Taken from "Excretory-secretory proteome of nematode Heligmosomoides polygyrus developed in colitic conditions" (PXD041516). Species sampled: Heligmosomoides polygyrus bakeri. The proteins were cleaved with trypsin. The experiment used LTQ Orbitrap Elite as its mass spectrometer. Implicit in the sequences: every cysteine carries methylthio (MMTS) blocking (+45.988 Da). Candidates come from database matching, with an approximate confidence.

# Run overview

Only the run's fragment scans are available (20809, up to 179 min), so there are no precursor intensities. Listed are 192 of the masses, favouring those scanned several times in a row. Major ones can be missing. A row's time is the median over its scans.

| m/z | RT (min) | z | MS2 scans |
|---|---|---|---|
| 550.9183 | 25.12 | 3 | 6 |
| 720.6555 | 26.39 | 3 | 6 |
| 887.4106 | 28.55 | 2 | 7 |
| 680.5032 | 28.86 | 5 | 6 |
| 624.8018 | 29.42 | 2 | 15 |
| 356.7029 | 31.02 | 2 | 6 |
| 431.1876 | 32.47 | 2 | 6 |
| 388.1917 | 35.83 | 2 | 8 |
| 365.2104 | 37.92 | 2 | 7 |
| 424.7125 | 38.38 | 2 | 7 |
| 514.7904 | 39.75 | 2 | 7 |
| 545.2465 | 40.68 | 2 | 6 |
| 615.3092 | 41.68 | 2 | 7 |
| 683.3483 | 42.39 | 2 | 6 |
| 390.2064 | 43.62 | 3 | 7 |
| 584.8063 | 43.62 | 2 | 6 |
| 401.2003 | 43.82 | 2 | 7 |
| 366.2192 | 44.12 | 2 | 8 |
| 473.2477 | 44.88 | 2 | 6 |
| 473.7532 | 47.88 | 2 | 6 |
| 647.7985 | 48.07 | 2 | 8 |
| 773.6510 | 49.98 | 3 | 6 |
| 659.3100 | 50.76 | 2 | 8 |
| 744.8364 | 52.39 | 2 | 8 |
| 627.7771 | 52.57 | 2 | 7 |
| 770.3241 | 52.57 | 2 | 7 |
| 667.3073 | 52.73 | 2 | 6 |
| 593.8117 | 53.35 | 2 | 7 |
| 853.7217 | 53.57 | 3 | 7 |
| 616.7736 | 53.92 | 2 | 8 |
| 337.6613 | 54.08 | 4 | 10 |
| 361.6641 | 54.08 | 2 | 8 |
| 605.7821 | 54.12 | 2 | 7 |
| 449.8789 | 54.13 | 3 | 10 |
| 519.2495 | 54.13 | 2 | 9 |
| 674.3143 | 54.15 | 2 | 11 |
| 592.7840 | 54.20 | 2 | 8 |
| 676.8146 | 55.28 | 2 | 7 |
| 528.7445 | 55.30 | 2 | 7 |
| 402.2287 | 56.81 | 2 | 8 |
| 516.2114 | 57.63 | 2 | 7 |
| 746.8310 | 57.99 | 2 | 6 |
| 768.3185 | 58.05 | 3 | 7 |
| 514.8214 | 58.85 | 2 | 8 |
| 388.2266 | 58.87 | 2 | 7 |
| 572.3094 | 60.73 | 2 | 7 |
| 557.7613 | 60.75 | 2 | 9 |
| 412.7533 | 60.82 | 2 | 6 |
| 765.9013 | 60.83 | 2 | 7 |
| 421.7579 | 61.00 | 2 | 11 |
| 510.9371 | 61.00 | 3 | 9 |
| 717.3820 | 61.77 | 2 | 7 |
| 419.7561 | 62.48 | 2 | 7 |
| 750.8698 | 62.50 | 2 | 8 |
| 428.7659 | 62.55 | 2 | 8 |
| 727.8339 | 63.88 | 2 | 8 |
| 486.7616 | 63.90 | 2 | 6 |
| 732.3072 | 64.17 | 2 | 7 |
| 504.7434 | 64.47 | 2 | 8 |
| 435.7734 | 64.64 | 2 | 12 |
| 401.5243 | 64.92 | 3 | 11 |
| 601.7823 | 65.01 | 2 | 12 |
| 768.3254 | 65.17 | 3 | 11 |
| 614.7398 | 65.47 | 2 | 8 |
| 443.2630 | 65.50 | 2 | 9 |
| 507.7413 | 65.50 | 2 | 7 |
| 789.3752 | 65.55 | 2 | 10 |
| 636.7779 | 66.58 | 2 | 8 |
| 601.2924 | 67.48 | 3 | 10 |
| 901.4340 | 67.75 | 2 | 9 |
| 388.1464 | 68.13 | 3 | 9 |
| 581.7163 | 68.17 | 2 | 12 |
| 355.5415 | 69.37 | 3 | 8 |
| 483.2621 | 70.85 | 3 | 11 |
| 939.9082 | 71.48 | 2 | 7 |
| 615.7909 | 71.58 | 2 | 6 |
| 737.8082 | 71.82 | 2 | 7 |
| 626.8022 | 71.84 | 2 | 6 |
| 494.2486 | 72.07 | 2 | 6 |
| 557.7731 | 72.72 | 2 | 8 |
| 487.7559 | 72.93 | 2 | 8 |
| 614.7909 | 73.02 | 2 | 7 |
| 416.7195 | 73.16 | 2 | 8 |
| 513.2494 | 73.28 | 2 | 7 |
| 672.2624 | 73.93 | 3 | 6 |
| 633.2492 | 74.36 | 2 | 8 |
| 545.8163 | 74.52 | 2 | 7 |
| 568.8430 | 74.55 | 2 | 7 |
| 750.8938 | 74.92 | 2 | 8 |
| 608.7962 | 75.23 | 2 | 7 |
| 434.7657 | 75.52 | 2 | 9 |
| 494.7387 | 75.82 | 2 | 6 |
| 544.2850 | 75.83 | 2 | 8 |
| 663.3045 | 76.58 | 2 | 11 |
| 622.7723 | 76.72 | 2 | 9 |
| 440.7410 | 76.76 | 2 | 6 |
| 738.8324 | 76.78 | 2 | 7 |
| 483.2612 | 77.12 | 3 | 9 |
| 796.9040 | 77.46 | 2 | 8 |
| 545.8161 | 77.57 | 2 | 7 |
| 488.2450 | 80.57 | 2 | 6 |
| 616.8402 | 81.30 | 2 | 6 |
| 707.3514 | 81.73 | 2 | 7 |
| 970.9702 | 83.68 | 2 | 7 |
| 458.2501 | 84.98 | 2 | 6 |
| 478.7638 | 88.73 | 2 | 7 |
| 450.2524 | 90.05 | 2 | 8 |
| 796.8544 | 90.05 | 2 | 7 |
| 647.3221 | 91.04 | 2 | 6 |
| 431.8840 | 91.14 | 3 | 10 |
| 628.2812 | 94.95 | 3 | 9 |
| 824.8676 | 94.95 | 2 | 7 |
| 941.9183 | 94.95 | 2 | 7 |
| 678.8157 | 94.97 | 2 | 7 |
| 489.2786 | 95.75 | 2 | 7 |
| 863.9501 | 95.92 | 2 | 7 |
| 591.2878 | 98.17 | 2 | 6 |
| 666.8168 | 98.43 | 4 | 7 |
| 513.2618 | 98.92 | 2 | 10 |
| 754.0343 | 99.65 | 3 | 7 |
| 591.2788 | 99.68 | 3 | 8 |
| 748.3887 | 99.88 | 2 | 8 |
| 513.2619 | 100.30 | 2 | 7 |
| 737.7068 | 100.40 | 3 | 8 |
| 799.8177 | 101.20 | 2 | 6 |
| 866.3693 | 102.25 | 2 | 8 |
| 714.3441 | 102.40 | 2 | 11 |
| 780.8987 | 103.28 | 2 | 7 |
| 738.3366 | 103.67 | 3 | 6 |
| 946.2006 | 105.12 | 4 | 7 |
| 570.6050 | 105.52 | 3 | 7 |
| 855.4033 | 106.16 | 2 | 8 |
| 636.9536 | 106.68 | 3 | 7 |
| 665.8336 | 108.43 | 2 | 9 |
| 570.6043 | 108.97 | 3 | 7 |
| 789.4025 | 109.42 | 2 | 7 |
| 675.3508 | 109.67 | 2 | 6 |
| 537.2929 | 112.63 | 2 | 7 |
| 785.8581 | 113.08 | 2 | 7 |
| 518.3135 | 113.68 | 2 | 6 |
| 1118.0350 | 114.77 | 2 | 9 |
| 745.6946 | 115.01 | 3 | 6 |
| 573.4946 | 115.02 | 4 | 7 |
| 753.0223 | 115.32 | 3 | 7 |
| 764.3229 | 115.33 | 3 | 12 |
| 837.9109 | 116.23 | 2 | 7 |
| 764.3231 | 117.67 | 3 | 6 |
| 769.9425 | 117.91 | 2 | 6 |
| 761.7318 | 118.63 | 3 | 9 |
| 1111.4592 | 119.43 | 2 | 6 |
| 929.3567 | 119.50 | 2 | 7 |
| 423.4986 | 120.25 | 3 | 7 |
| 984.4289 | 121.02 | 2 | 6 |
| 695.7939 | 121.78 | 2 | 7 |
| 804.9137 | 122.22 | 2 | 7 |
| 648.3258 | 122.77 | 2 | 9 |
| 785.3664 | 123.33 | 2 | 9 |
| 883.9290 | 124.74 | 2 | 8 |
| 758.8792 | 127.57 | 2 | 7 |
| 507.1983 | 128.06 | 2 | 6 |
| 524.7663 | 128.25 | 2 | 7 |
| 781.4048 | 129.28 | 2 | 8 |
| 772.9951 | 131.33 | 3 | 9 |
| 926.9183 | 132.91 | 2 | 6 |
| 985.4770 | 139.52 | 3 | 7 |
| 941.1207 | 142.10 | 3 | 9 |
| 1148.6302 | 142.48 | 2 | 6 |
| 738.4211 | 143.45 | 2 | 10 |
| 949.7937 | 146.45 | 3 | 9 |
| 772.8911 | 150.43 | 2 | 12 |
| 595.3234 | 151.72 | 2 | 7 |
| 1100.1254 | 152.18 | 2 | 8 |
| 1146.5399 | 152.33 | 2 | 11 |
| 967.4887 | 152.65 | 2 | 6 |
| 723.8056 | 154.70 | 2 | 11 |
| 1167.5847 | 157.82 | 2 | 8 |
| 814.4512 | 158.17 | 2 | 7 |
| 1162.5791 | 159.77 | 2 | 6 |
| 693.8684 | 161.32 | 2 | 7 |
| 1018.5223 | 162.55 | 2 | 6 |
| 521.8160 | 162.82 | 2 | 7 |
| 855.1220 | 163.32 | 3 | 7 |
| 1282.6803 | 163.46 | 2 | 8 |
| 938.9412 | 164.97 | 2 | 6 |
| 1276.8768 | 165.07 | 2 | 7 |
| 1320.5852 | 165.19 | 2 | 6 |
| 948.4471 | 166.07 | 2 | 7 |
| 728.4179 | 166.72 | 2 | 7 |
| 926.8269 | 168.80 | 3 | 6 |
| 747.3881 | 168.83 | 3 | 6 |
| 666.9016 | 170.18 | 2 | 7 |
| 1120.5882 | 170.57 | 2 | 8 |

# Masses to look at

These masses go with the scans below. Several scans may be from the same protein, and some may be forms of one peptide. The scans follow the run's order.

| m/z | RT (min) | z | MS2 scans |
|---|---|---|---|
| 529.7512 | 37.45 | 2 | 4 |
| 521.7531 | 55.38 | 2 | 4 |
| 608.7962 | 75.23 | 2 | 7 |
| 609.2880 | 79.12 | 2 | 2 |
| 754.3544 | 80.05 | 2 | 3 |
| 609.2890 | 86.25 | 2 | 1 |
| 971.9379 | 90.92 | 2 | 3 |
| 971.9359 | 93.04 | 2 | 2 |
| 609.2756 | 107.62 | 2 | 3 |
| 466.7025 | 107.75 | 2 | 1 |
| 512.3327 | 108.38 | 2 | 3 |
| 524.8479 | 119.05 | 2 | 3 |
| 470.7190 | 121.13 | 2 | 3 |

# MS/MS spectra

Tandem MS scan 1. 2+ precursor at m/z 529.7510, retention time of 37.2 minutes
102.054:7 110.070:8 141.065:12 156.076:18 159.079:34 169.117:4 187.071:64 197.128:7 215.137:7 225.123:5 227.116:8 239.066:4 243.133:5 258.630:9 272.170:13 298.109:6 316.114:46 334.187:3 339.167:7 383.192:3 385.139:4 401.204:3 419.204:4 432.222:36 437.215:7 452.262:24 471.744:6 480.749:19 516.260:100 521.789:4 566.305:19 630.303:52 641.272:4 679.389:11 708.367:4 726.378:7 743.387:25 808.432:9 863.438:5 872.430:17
First choice: GEELNPM(+15.99)PR (99%)
Source protein: PHA domain (php-1, G3C8V5)
Fragment matches:
272.170: y2
419.204: y3
516.260: y4
258.630: y4++
630.303: y5
743.387: y6
872.430: y7
187.071: b2
316.114: b3
452.262: y4-CH4SO
566.305: y5-CH4SO
679.389: y6-CH4SO
808.432: y7-CH4SO
159.079: a2
215.137: EL-CO internal
225.123: EL-H2O internal
243.133: EL internal
102.054: imm. E

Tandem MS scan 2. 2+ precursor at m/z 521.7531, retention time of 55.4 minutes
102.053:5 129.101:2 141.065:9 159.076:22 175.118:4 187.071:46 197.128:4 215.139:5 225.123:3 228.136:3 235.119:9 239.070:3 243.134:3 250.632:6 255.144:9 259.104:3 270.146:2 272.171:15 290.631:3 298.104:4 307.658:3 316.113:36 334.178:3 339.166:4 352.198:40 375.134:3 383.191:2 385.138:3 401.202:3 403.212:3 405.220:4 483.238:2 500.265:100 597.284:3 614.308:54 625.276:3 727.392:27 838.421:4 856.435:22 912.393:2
Compared with scan 1, the neutral mass is about 16.00 Da lighter. Shared peaks include that scan's b2, b3 and y2. Shifted by that mass: that scan's y3 to 403.212, y4 to 500.265, y5 to 614.308, y6 to 727.392, y7 to 856.435.
First choice: GEELNPMPR (99%)
Source protein: PHA domain (php-1, G3C8V5)
Fragment matches:
175.118: y1
272.171: y2
403.212: y3
500.265: y4
614.308: y5
307.658: y5++
727.392: y6
856.435: y7
187.071: b2
316.113: b3
255.144: y2-NH3
483.238: y4-NH3
597.284: y5-NH3
838.421: y7-H2O
298.104: b3-H2O
159.076: a2
215.139: EL-CO internal
225.123: EL-H2O internal
228.136: LN internal
243.134: EL internal

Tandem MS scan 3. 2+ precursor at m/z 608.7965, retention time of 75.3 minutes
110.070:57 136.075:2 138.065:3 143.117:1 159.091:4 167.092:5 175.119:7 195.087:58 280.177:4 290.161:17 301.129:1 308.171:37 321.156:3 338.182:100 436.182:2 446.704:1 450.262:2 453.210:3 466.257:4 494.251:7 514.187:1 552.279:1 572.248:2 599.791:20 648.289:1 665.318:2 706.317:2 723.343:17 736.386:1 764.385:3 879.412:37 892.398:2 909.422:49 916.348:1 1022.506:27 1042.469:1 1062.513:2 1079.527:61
First choice: HGIWNGVDYR (99%)
Source protein: PHA domain (php-1, G3C8V5)
Fragment matches:
175.119: y1
338.182: y2
453.210: y3
552.279: y4
723.343: y6
909.422: y7
1022.506: y8
1079.527: y9
195.087: b2
308.171: b3
494.251: b4
665.318: b6
764.385: b7
879.412: b8
1042.469: b9
321.156: y2-NH3
436.182: y3-NH3
706.317: y6-NH3
892.398: y7-NH3
446.704: y7-NH3++
290.161: b3-H2O
648.289: b6-NH3
167.092: a2
280.177: a3
466.257: a4
736.386: a7
599.791: parent-H2O++
301.129: WN internal
110.070: imm. H
136.075: imm. Y
159.091: imm. W

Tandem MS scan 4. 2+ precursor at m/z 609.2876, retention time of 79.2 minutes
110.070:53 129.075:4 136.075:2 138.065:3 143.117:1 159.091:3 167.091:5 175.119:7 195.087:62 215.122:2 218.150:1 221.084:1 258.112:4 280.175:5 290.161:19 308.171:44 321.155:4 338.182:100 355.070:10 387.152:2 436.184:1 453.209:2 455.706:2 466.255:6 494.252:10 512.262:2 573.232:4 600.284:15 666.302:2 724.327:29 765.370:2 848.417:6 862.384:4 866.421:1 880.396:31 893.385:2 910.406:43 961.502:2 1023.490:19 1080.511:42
Compared with scan 3, this peptide measures about 0.98 Da heavier. Shared peaks include scan 3's b2, b3, b4, y1, y2 and y3. Shifted by that mass: scan 3's b6 to 666.302, b7 to 765.370, b8 to 880.396, y6 to 724.327, y7 to 910.406.
First choice: HGIWN(+0.98)GVDYR (90%)
Source protein: PHA domain (php-1, G3C8V5)
Fragment matches:
175.119: y1
338.182: y2
453.209: y3
724.327: y6
910.406: y7
455.706: y7++
1023.490: y8
1080.511: y9
195.087: b2
308.171: b3
494.252: b4
666.302: b6
765.370: b7
880.396: b8
321.155: y2-NH3
436.184: y3-NH3
893.385: y7-NH3
290.161: b3-H2O
862.384: b8-H2O
167.091: a2
280.175: a3
466.255: a4
600.284: parent-H2O++
387.152: N(+0.98)GVD internal
110.070: imm. H
136.075: imm. Y
159.091: imm. W

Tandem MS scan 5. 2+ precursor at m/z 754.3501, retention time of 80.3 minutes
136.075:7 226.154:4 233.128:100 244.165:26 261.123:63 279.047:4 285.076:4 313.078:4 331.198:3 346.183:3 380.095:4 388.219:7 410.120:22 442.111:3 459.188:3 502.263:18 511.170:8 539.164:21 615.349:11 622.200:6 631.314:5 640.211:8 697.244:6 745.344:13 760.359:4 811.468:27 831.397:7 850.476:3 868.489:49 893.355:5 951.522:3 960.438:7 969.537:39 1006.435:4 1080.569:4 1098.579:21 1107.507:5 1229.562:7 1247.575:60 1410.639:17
First choice: PYCETGPVINGSPK (99%)
Source protein: PHA domain (php-1, G3C8V5)
Fragment matches:
244.165: y2
331.198: y3
388.219: y4
502.263: y5
615.349: y6
811.468: y8
868.489: y9
969.537: y10
1098.579: y11
1247.575: y12
1410.639: y13
261.123: b2
410.120: b3
539.164: b4
640.211: b5
893.355: b8
1006.435: b9
226.154: y2-H2O
850.476: y9-H2O
951.522: y10-H2O
1080.569: y11-H2O
1229.562: y12-H2O
622.200: b5-H2O
233.128: a2
511.170: a4
745.344: parent-H2O++
279.047: CE internal
380.095: CET internal
442.111: YCE internal
136.075: imm. Y

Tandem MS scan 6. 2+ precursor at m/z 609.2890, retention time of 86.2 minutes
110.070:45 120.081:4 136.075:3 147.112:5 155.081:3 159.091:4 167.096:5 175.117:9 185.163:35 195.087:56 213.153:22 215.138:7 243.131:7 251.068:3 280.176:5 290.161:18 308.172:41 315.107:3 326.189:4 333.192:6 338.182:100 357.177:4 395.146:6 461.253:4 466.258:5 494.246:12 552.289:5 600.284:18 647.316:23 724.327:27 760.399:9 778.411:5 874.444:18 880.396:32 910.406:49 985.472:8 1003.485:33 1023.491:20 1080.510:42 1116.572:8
Same precursor as scan 4, but 7 min later. The peaks in common include that scan's b4, b8, y1, y2, y6, y7, y8 and y9.
First choice: HGIWN(+0.98)GVDYR (85%)
Source protein: PHA domain (php-1, G3C8V5)
Fragment matches:
175.117: y1
338.182: y2
724.327: y6
910.406: y7
1023.491: y8
1080.510: y9
195.087: b2
308.172: b3
494.246: b4
880.396: b8
290.161: b3-H2O
280.176: a3
466.258: a4
600.284: parent-H2O++
110.070: imm. H
136.075: imm. Y
159.091: imm. W

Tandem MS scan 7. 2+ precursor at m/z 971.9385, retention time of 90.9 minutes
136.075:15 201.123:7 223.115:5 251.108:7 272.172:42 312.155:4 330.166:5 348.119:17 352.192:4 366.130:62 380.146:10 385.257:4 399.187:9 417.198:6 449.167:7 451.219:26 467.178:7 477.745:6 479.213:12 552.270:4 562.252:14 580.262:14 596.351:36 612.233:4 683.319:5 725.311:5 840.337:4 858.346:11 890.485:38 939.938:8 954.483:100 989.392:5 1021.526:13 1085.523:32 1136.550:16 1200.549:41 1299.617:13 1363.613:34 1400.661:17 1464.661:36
First choice: YSDITYDMPNM(+15.99)PNIPR (75%) / YSDITYDMP(+15.99)NMPNIPR (20%)
The doubt is over which residue is modified.
Source protein: PHA domain (php-1, G3C8V5)
Fragment matches for the first candidate:
272.172: y2
385.257: y3
596.351: y5
954.483: y8
477.745: y8++
1085.523: y9
1200.549: y10
1363.613: y11
1464.661: y12
366.130: b3
479.213: b4
580.262: b5
858.346: b7
989.392: b8
890.485: y8-CH4SO
1021.526: y9-CH4SO
1136.550: y10-CH4SO
1299.617: y11-CH4SO
1400.661: y12-CH4SO
348.119: b3-H2O
562.252: b5-H2O
725.311: b6-H2O
840.337: b7-H2O
451.219: a4
552.270: a5
939.938: parent-CH4SO++
312.155: DIT-H2O internal
330.166: DIT internal
380.146: TYD internal
417.198: SDIT internal
683.319: PNM(+15.99)PNI internal
136.075: imm. Y

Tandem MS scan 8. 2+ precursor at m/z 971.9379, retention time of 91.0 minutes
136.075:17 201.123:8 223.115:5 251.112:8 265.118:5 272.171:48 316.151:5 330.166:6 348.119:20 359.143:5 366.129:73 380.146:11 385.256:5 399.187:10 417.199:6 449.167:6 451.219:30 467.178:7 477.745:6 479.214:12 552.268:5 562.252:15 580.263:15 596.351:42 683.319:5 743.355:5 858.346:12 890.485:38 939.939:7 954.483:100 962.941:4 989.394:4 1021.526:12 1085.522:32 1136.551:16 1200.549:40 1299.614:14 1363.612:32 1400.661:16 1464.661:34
First choice: YSDITYDMPNM(+15.99)PNIPR (75%) / YSDITYDMP(+15.99)NMPNIPR (20%)
The doubt is over which residue is modified.
Source protein: PHA domain (php-1, G3C8V5)
Fragment matches for the first candidate:
272.171: y2
385.256: y3
596.351: y5
954.483: y8
477.745: y8++
1085.522: y9
1200.549: y10
1363.612: y11
1464.661: y12
366.129: b3
479.214: b4
580.263: b5
858.346: b7
989.394: b8
890.485: y8-CH4SO
1021.526: y9-CH4SO
1136.551: y10-CH4SO
1299.614: y11-CH4SO
1400.661: y12-CH4SO
348.119: b3-H2O
562.252: b5-H2O
451.219: a4
552.268: a5
939.939: parent-CH4SO++
962.941: parent-H2O++
265.118: TY internal
316.151: SDI internal
330.166: DIT internal
380.146: TYD internal
417.199: SDIT internal
683.319: PNM(+15.99)PNI internal
136.075: imm. Y

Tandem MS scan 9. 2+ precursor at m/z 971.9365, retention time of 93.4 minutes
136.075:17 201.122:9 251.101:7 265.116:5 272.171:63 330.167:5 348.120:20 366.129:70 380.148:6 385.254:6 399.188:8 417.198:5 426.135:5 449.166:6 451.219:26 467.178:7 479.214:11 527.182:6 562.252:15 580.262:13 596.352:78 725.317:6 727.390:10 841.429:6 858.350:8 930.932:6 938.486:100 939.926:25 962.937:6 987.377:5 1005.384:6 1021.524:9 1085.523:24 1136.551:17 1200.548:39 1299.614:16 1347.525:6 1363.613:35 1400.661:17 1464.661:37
First choice: YSDITYDM(+15.99)PNMPNIPR (99%)
Source protein: PHA domain (php-1, G3C8V5)
Fragment matches:
272.171: y2
385.254: y3
596.352: y5
727.390: y6
841.429: y7
938.486: y8
1085.523: y9
1200.548: y10
1363.613: y11
1464.661: y12
251.101: b2
366.129: b3
479.214: b4
580.262: b5
858.350: b7
1005.384: b8
1347.525: b11
1021.524: y9-CH4SO
1136.551: y10-CH4SO
1299.614: y11-CH4SO
1400.661: y12-CH4SO
348.120: b3-H2O
562.252: b5-H2O
725.317: b6-H2O
987.377: b8-H2O
451.219: a4
962.937: parent-H2O++
265.116: TY internal
330.167: DIT internal
380.148: TYD internal
417.198: SDIT internal
426.135: YDM(+15.99) internal
527.182: TYDM(+15.99) internal
136.075: imm. Y

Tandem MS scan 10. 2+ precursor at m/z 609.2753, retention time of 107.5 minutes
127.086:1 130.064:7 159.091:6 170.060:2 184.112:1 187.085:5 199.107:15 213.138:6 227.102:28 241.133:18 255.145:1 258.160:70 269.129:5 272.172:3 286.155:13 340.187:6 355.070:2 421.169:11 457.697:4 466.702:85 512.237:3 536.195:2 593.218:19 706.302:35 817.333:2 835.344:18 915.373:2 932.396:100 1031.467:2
First choice: WVPELGDCPR (99%)
Source protein: PHA domain (php-1, G3C8V5)
Fragment matches:
272.172: y2
421.169: y3
536.195: y4
593.218: y5
706.302: y6
835.344: y7
932.396: y8
466.702: y8++
1031.467: y9
286.155: b2
255.145: y2-NH3
817.333: y7-H2O
915.373: y8-NH3
457.697: y8-H2O++
258.160: a2
199.107: PE-CO internal
227.102: PE internal
340.187: PEL internal
512.237: PELGD internal
159.091: imm. W

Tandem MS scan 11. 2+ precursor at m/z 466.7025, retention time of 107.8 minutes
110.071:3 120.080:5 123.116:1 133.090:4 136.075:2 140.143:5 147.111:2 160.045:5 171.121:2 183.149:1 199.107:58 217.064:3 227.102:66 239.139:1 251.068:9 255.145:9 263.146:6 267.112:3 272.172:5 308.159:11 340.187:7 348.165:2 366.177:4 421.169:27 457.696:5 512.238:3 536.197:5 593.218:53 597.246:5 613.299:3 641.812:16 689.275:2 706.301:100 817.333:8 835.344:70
Against scan 10, the neutral mass is about 285.15 Da lighter. Recurring here: that scan's y2, y3, y4, y5, y6 and y7.
First choice: PELGDCPR (99%)
Source protein: PHA domain (php-1, G3C8V5)
Fragment matches:
272.172: y2
421.169: y3
536.197: y4
593.218: y5
706.301: y6
835.344: y7
227.102: b2
340.187: b3
512.238: b5
255.145: y2-NH3
689.275: y6-NH3
817.333: y7-H2O
199.107: a2
457.696: parent-H2O++

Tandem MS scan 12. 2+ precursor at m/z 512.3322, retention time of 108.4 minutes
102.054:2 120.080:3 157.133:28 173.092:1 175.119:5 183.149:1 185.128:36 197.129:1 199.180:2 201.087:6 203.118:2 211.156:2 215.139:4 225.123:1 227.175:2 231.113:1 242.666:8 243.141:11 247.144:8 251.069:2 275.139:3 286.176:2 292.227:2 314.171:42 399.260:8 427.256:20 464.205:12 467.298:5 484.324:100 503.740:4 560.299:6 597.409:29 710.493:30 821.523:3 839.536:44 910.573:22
First choice: LAQ(+0.98)LIPIVR (99%)
Source protein: PHA domain (php-1, G3C8V5)
Fragment matches:
175.119: y1
484.324: y4
242.666: y4++
597.409: y5
710.493: y6
839.536: y7
910.573: y8
185.128: b2
314.171: b3
427.256: b4
467.298: y4-NH3
157.133: a2
286.176: a3
399.260: a4
173.092: AQ(+0.98)-CO internal
199.180: LI-CO internal
201.087: AQ(+0.98) internal
227.175: LI internal

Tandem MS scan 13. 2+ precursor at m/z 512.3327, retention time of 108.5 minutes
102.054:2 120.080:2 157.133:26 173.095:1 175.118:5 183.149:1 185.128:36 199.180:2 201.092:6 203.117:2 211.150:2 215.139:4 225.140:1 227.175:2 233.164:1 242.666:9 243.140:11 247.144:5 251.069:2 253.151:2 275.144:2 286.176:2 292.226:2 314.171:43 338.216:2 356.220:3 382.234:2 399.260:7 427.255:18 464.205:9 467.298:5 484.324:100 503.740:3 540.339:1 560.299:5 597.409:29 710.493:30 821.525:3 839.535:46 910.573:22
The same precursor as scan 12 and at about the same time. Recurring here: that scan's b4, y1, y4, y4++, y5, y6, y7 and y8.
First choice: LAQ(+0.98)LIPIVR (99%)
Source protein: PHA domain (php-1, G3C8V5)
Fragment matches:
175.118: y1
484.324: y4
242.666: y4++
597.409: y5
710.493: y6
839.535: y7
910.573: y8
185.128: b2
314.171: b3
427.255: b4
540.339: b5
467.298: y4-NH3
157.133: a2
286.176: a3
399.260: a4
199.180: LI-CO internal
227.175: LI internal
356.220: Q(+0.98)LI internal

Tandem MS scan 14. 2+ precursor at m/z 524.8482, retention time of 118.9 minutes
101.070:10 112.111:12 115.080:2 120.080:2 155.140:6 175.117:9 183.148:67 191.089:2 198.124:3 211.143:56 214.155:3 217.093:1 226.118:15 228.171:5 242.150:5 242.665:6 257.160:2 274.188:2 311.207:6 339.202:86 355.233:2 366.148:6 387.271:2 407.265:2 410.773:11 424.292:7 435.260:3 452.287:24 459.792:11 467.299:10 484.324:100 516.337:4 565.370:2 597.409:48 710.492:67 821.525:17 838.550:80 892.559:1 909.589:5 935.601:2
Relative to scan 13, the neutral mass is about 25.03 Da heavier. The peaks in common include that scan's y1, y4, y4++, y5 and y6. Moved by the same mass: scan 13's b3 to 339.202, b4 to 452.287, b5 to 565.370.
First choice: (+26.02)-LAQLIPIVR (85%)
Source protein: PHA domain (php-1, G3C8V5)
Fragment matches:
175.117: y1
274.188: y2
387.271: y3
484.324: y4
242.665: y4++
597.409: y5
710.492: y6
838.550: y7
909.589: y8
211.143: b2
339.202: b3
452.287: b4
565.370: b5
257.160: y2-NH3
467.299: y4-NH3
821.525: y7-NH3
892.559: y8-NH3
435.260: b4-NH3
112.111: a1
183.148: a2
311.207: a3
424.292: a4
516.337: parent-NH3++
214.155: QL-CO internal
242.150: QL internal
355.233: QLI internal
101.070: imm. Q

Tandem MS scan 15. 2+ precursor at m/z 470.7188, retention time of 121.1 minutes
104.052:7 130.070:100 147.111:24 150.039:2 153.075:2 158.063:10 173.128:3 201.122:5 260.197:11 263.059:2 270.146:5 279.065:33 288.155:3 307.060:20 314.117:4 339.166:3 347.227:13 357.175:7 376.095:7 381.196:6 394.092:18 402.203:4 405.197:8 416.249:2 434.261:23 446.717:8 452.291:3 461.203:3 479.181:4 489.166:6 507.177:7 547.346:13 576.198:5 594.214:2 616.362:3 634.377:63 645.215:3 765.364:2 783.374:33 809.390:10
First choice: (+26.02)-MCSLSSLK (75%) / (+26.02)-MCSISSLK (15%)
These differ only by I and L, which have the same mass.
Source protein: PHA domain (php-1, G3C8V5)
Fragment matches for the first candidate:
147.111: y1
260.197: y2
347.227: y3
434.261: y4
547.346: y5
634.377: y6
783.374: y7
158.063: b1
307.060: b2
394.092: b3
507.177: b4
594.214: b5
416.249: y4-H2O
616.362: y6-H2O
765.364: y7-H2O
489.166: b4-H2O
576.198: b5-H2O
130.070: a1
279.065: a2
479.181: a4
173.128: SL-CO internal
201.122: SL internal
270.146: SLS-H2O internal
288.155: SLS internal
104.052: imm. M

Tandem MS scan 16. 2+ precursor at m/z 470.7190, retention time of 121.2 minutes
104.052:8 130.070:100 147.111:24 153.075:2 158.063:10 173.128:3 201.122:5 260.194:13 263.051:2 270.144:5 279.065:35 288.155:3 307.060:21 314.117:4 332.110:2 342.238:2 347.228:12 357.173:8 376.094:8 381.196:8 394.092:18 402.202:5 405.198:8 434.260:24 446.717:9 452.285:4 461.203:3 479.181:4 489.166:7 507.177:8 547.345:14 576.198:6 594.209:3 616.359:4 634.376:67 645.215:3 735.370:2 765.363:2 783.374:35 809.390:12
First choice: (+26.02)-MCSLSSLK (75%) / (+26.02)-MCSISSLK (15%)
These differ only by I and L, which have the same mass.
Source protein: PHA domain (php-1, G3C8V5)
Fragment matches for the first candidate:
147.111: y1
260.194: y2
347.228: y3
434.260: y4
547.345: y5
634.376: y6
783.374: y7
158.063: b1
307.060: b2
394.092: b3
507.177: b4
594.209: b5
765.363: y7-H2O
489.166: b4-H2O
576.198: b5-H2O
130.070: a1
279.065: a2
479.181: a4
173.128: SL-CO internal
201.122: SL internal
270.144: SLS-H2O internal
288.155: SLS internal
104.052: imm. M

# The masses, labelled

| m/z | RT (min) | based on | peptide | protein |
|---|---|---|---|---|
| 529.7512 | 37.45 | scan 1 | GEELNPM(+15.99)PR | php-1 |
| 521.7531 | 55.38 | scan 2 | GEELNPMPR | php-1 |
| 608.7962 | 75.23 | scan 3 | HGIWNGVDYR | php-1 |
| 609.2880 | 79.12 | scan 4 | HGIWN(+0.98)GVDYR | php-1 |
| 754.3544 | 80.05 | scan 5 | PYCETGPVINGSPK | php-1 |
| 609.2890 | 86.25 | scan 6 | HGIWN(+0.98)GVDYR | php-1 |
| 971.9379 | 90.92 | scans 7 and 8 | YSDITYDMPNM(+15.99)PNIPR (site uncertain) | php-1 |
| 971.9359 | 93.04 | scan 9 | YSDITYDM(+15.99)PNMPNIPR | php-1 |
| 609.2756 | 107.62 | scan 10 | WVPELGDCPR | php-1 |
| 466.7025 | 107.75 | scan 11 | PELGDCPR | php-1 |
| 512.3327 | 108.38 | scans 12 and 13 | LAQ(+0.98)LIPIVR | php-1 |
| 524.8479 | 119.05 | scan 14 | (+26.02)-LAQLIPIVR | php-1 |
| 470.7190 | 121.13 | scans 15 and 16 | (+26.02)-MCSLSSLK (I or L uncertain) | php-1 |

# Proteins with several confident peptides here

- Scans 1, 2, 3, 4, 5, 6, 7, 8, 9, 10, 11, 12, 13, 14, 15 and 16: 8 peptides of PHA domain (php-1, G3C8V5). These scans cover residues 101-116, 120-129, 136-149, 157-174 and 188-205 of its 252 residues.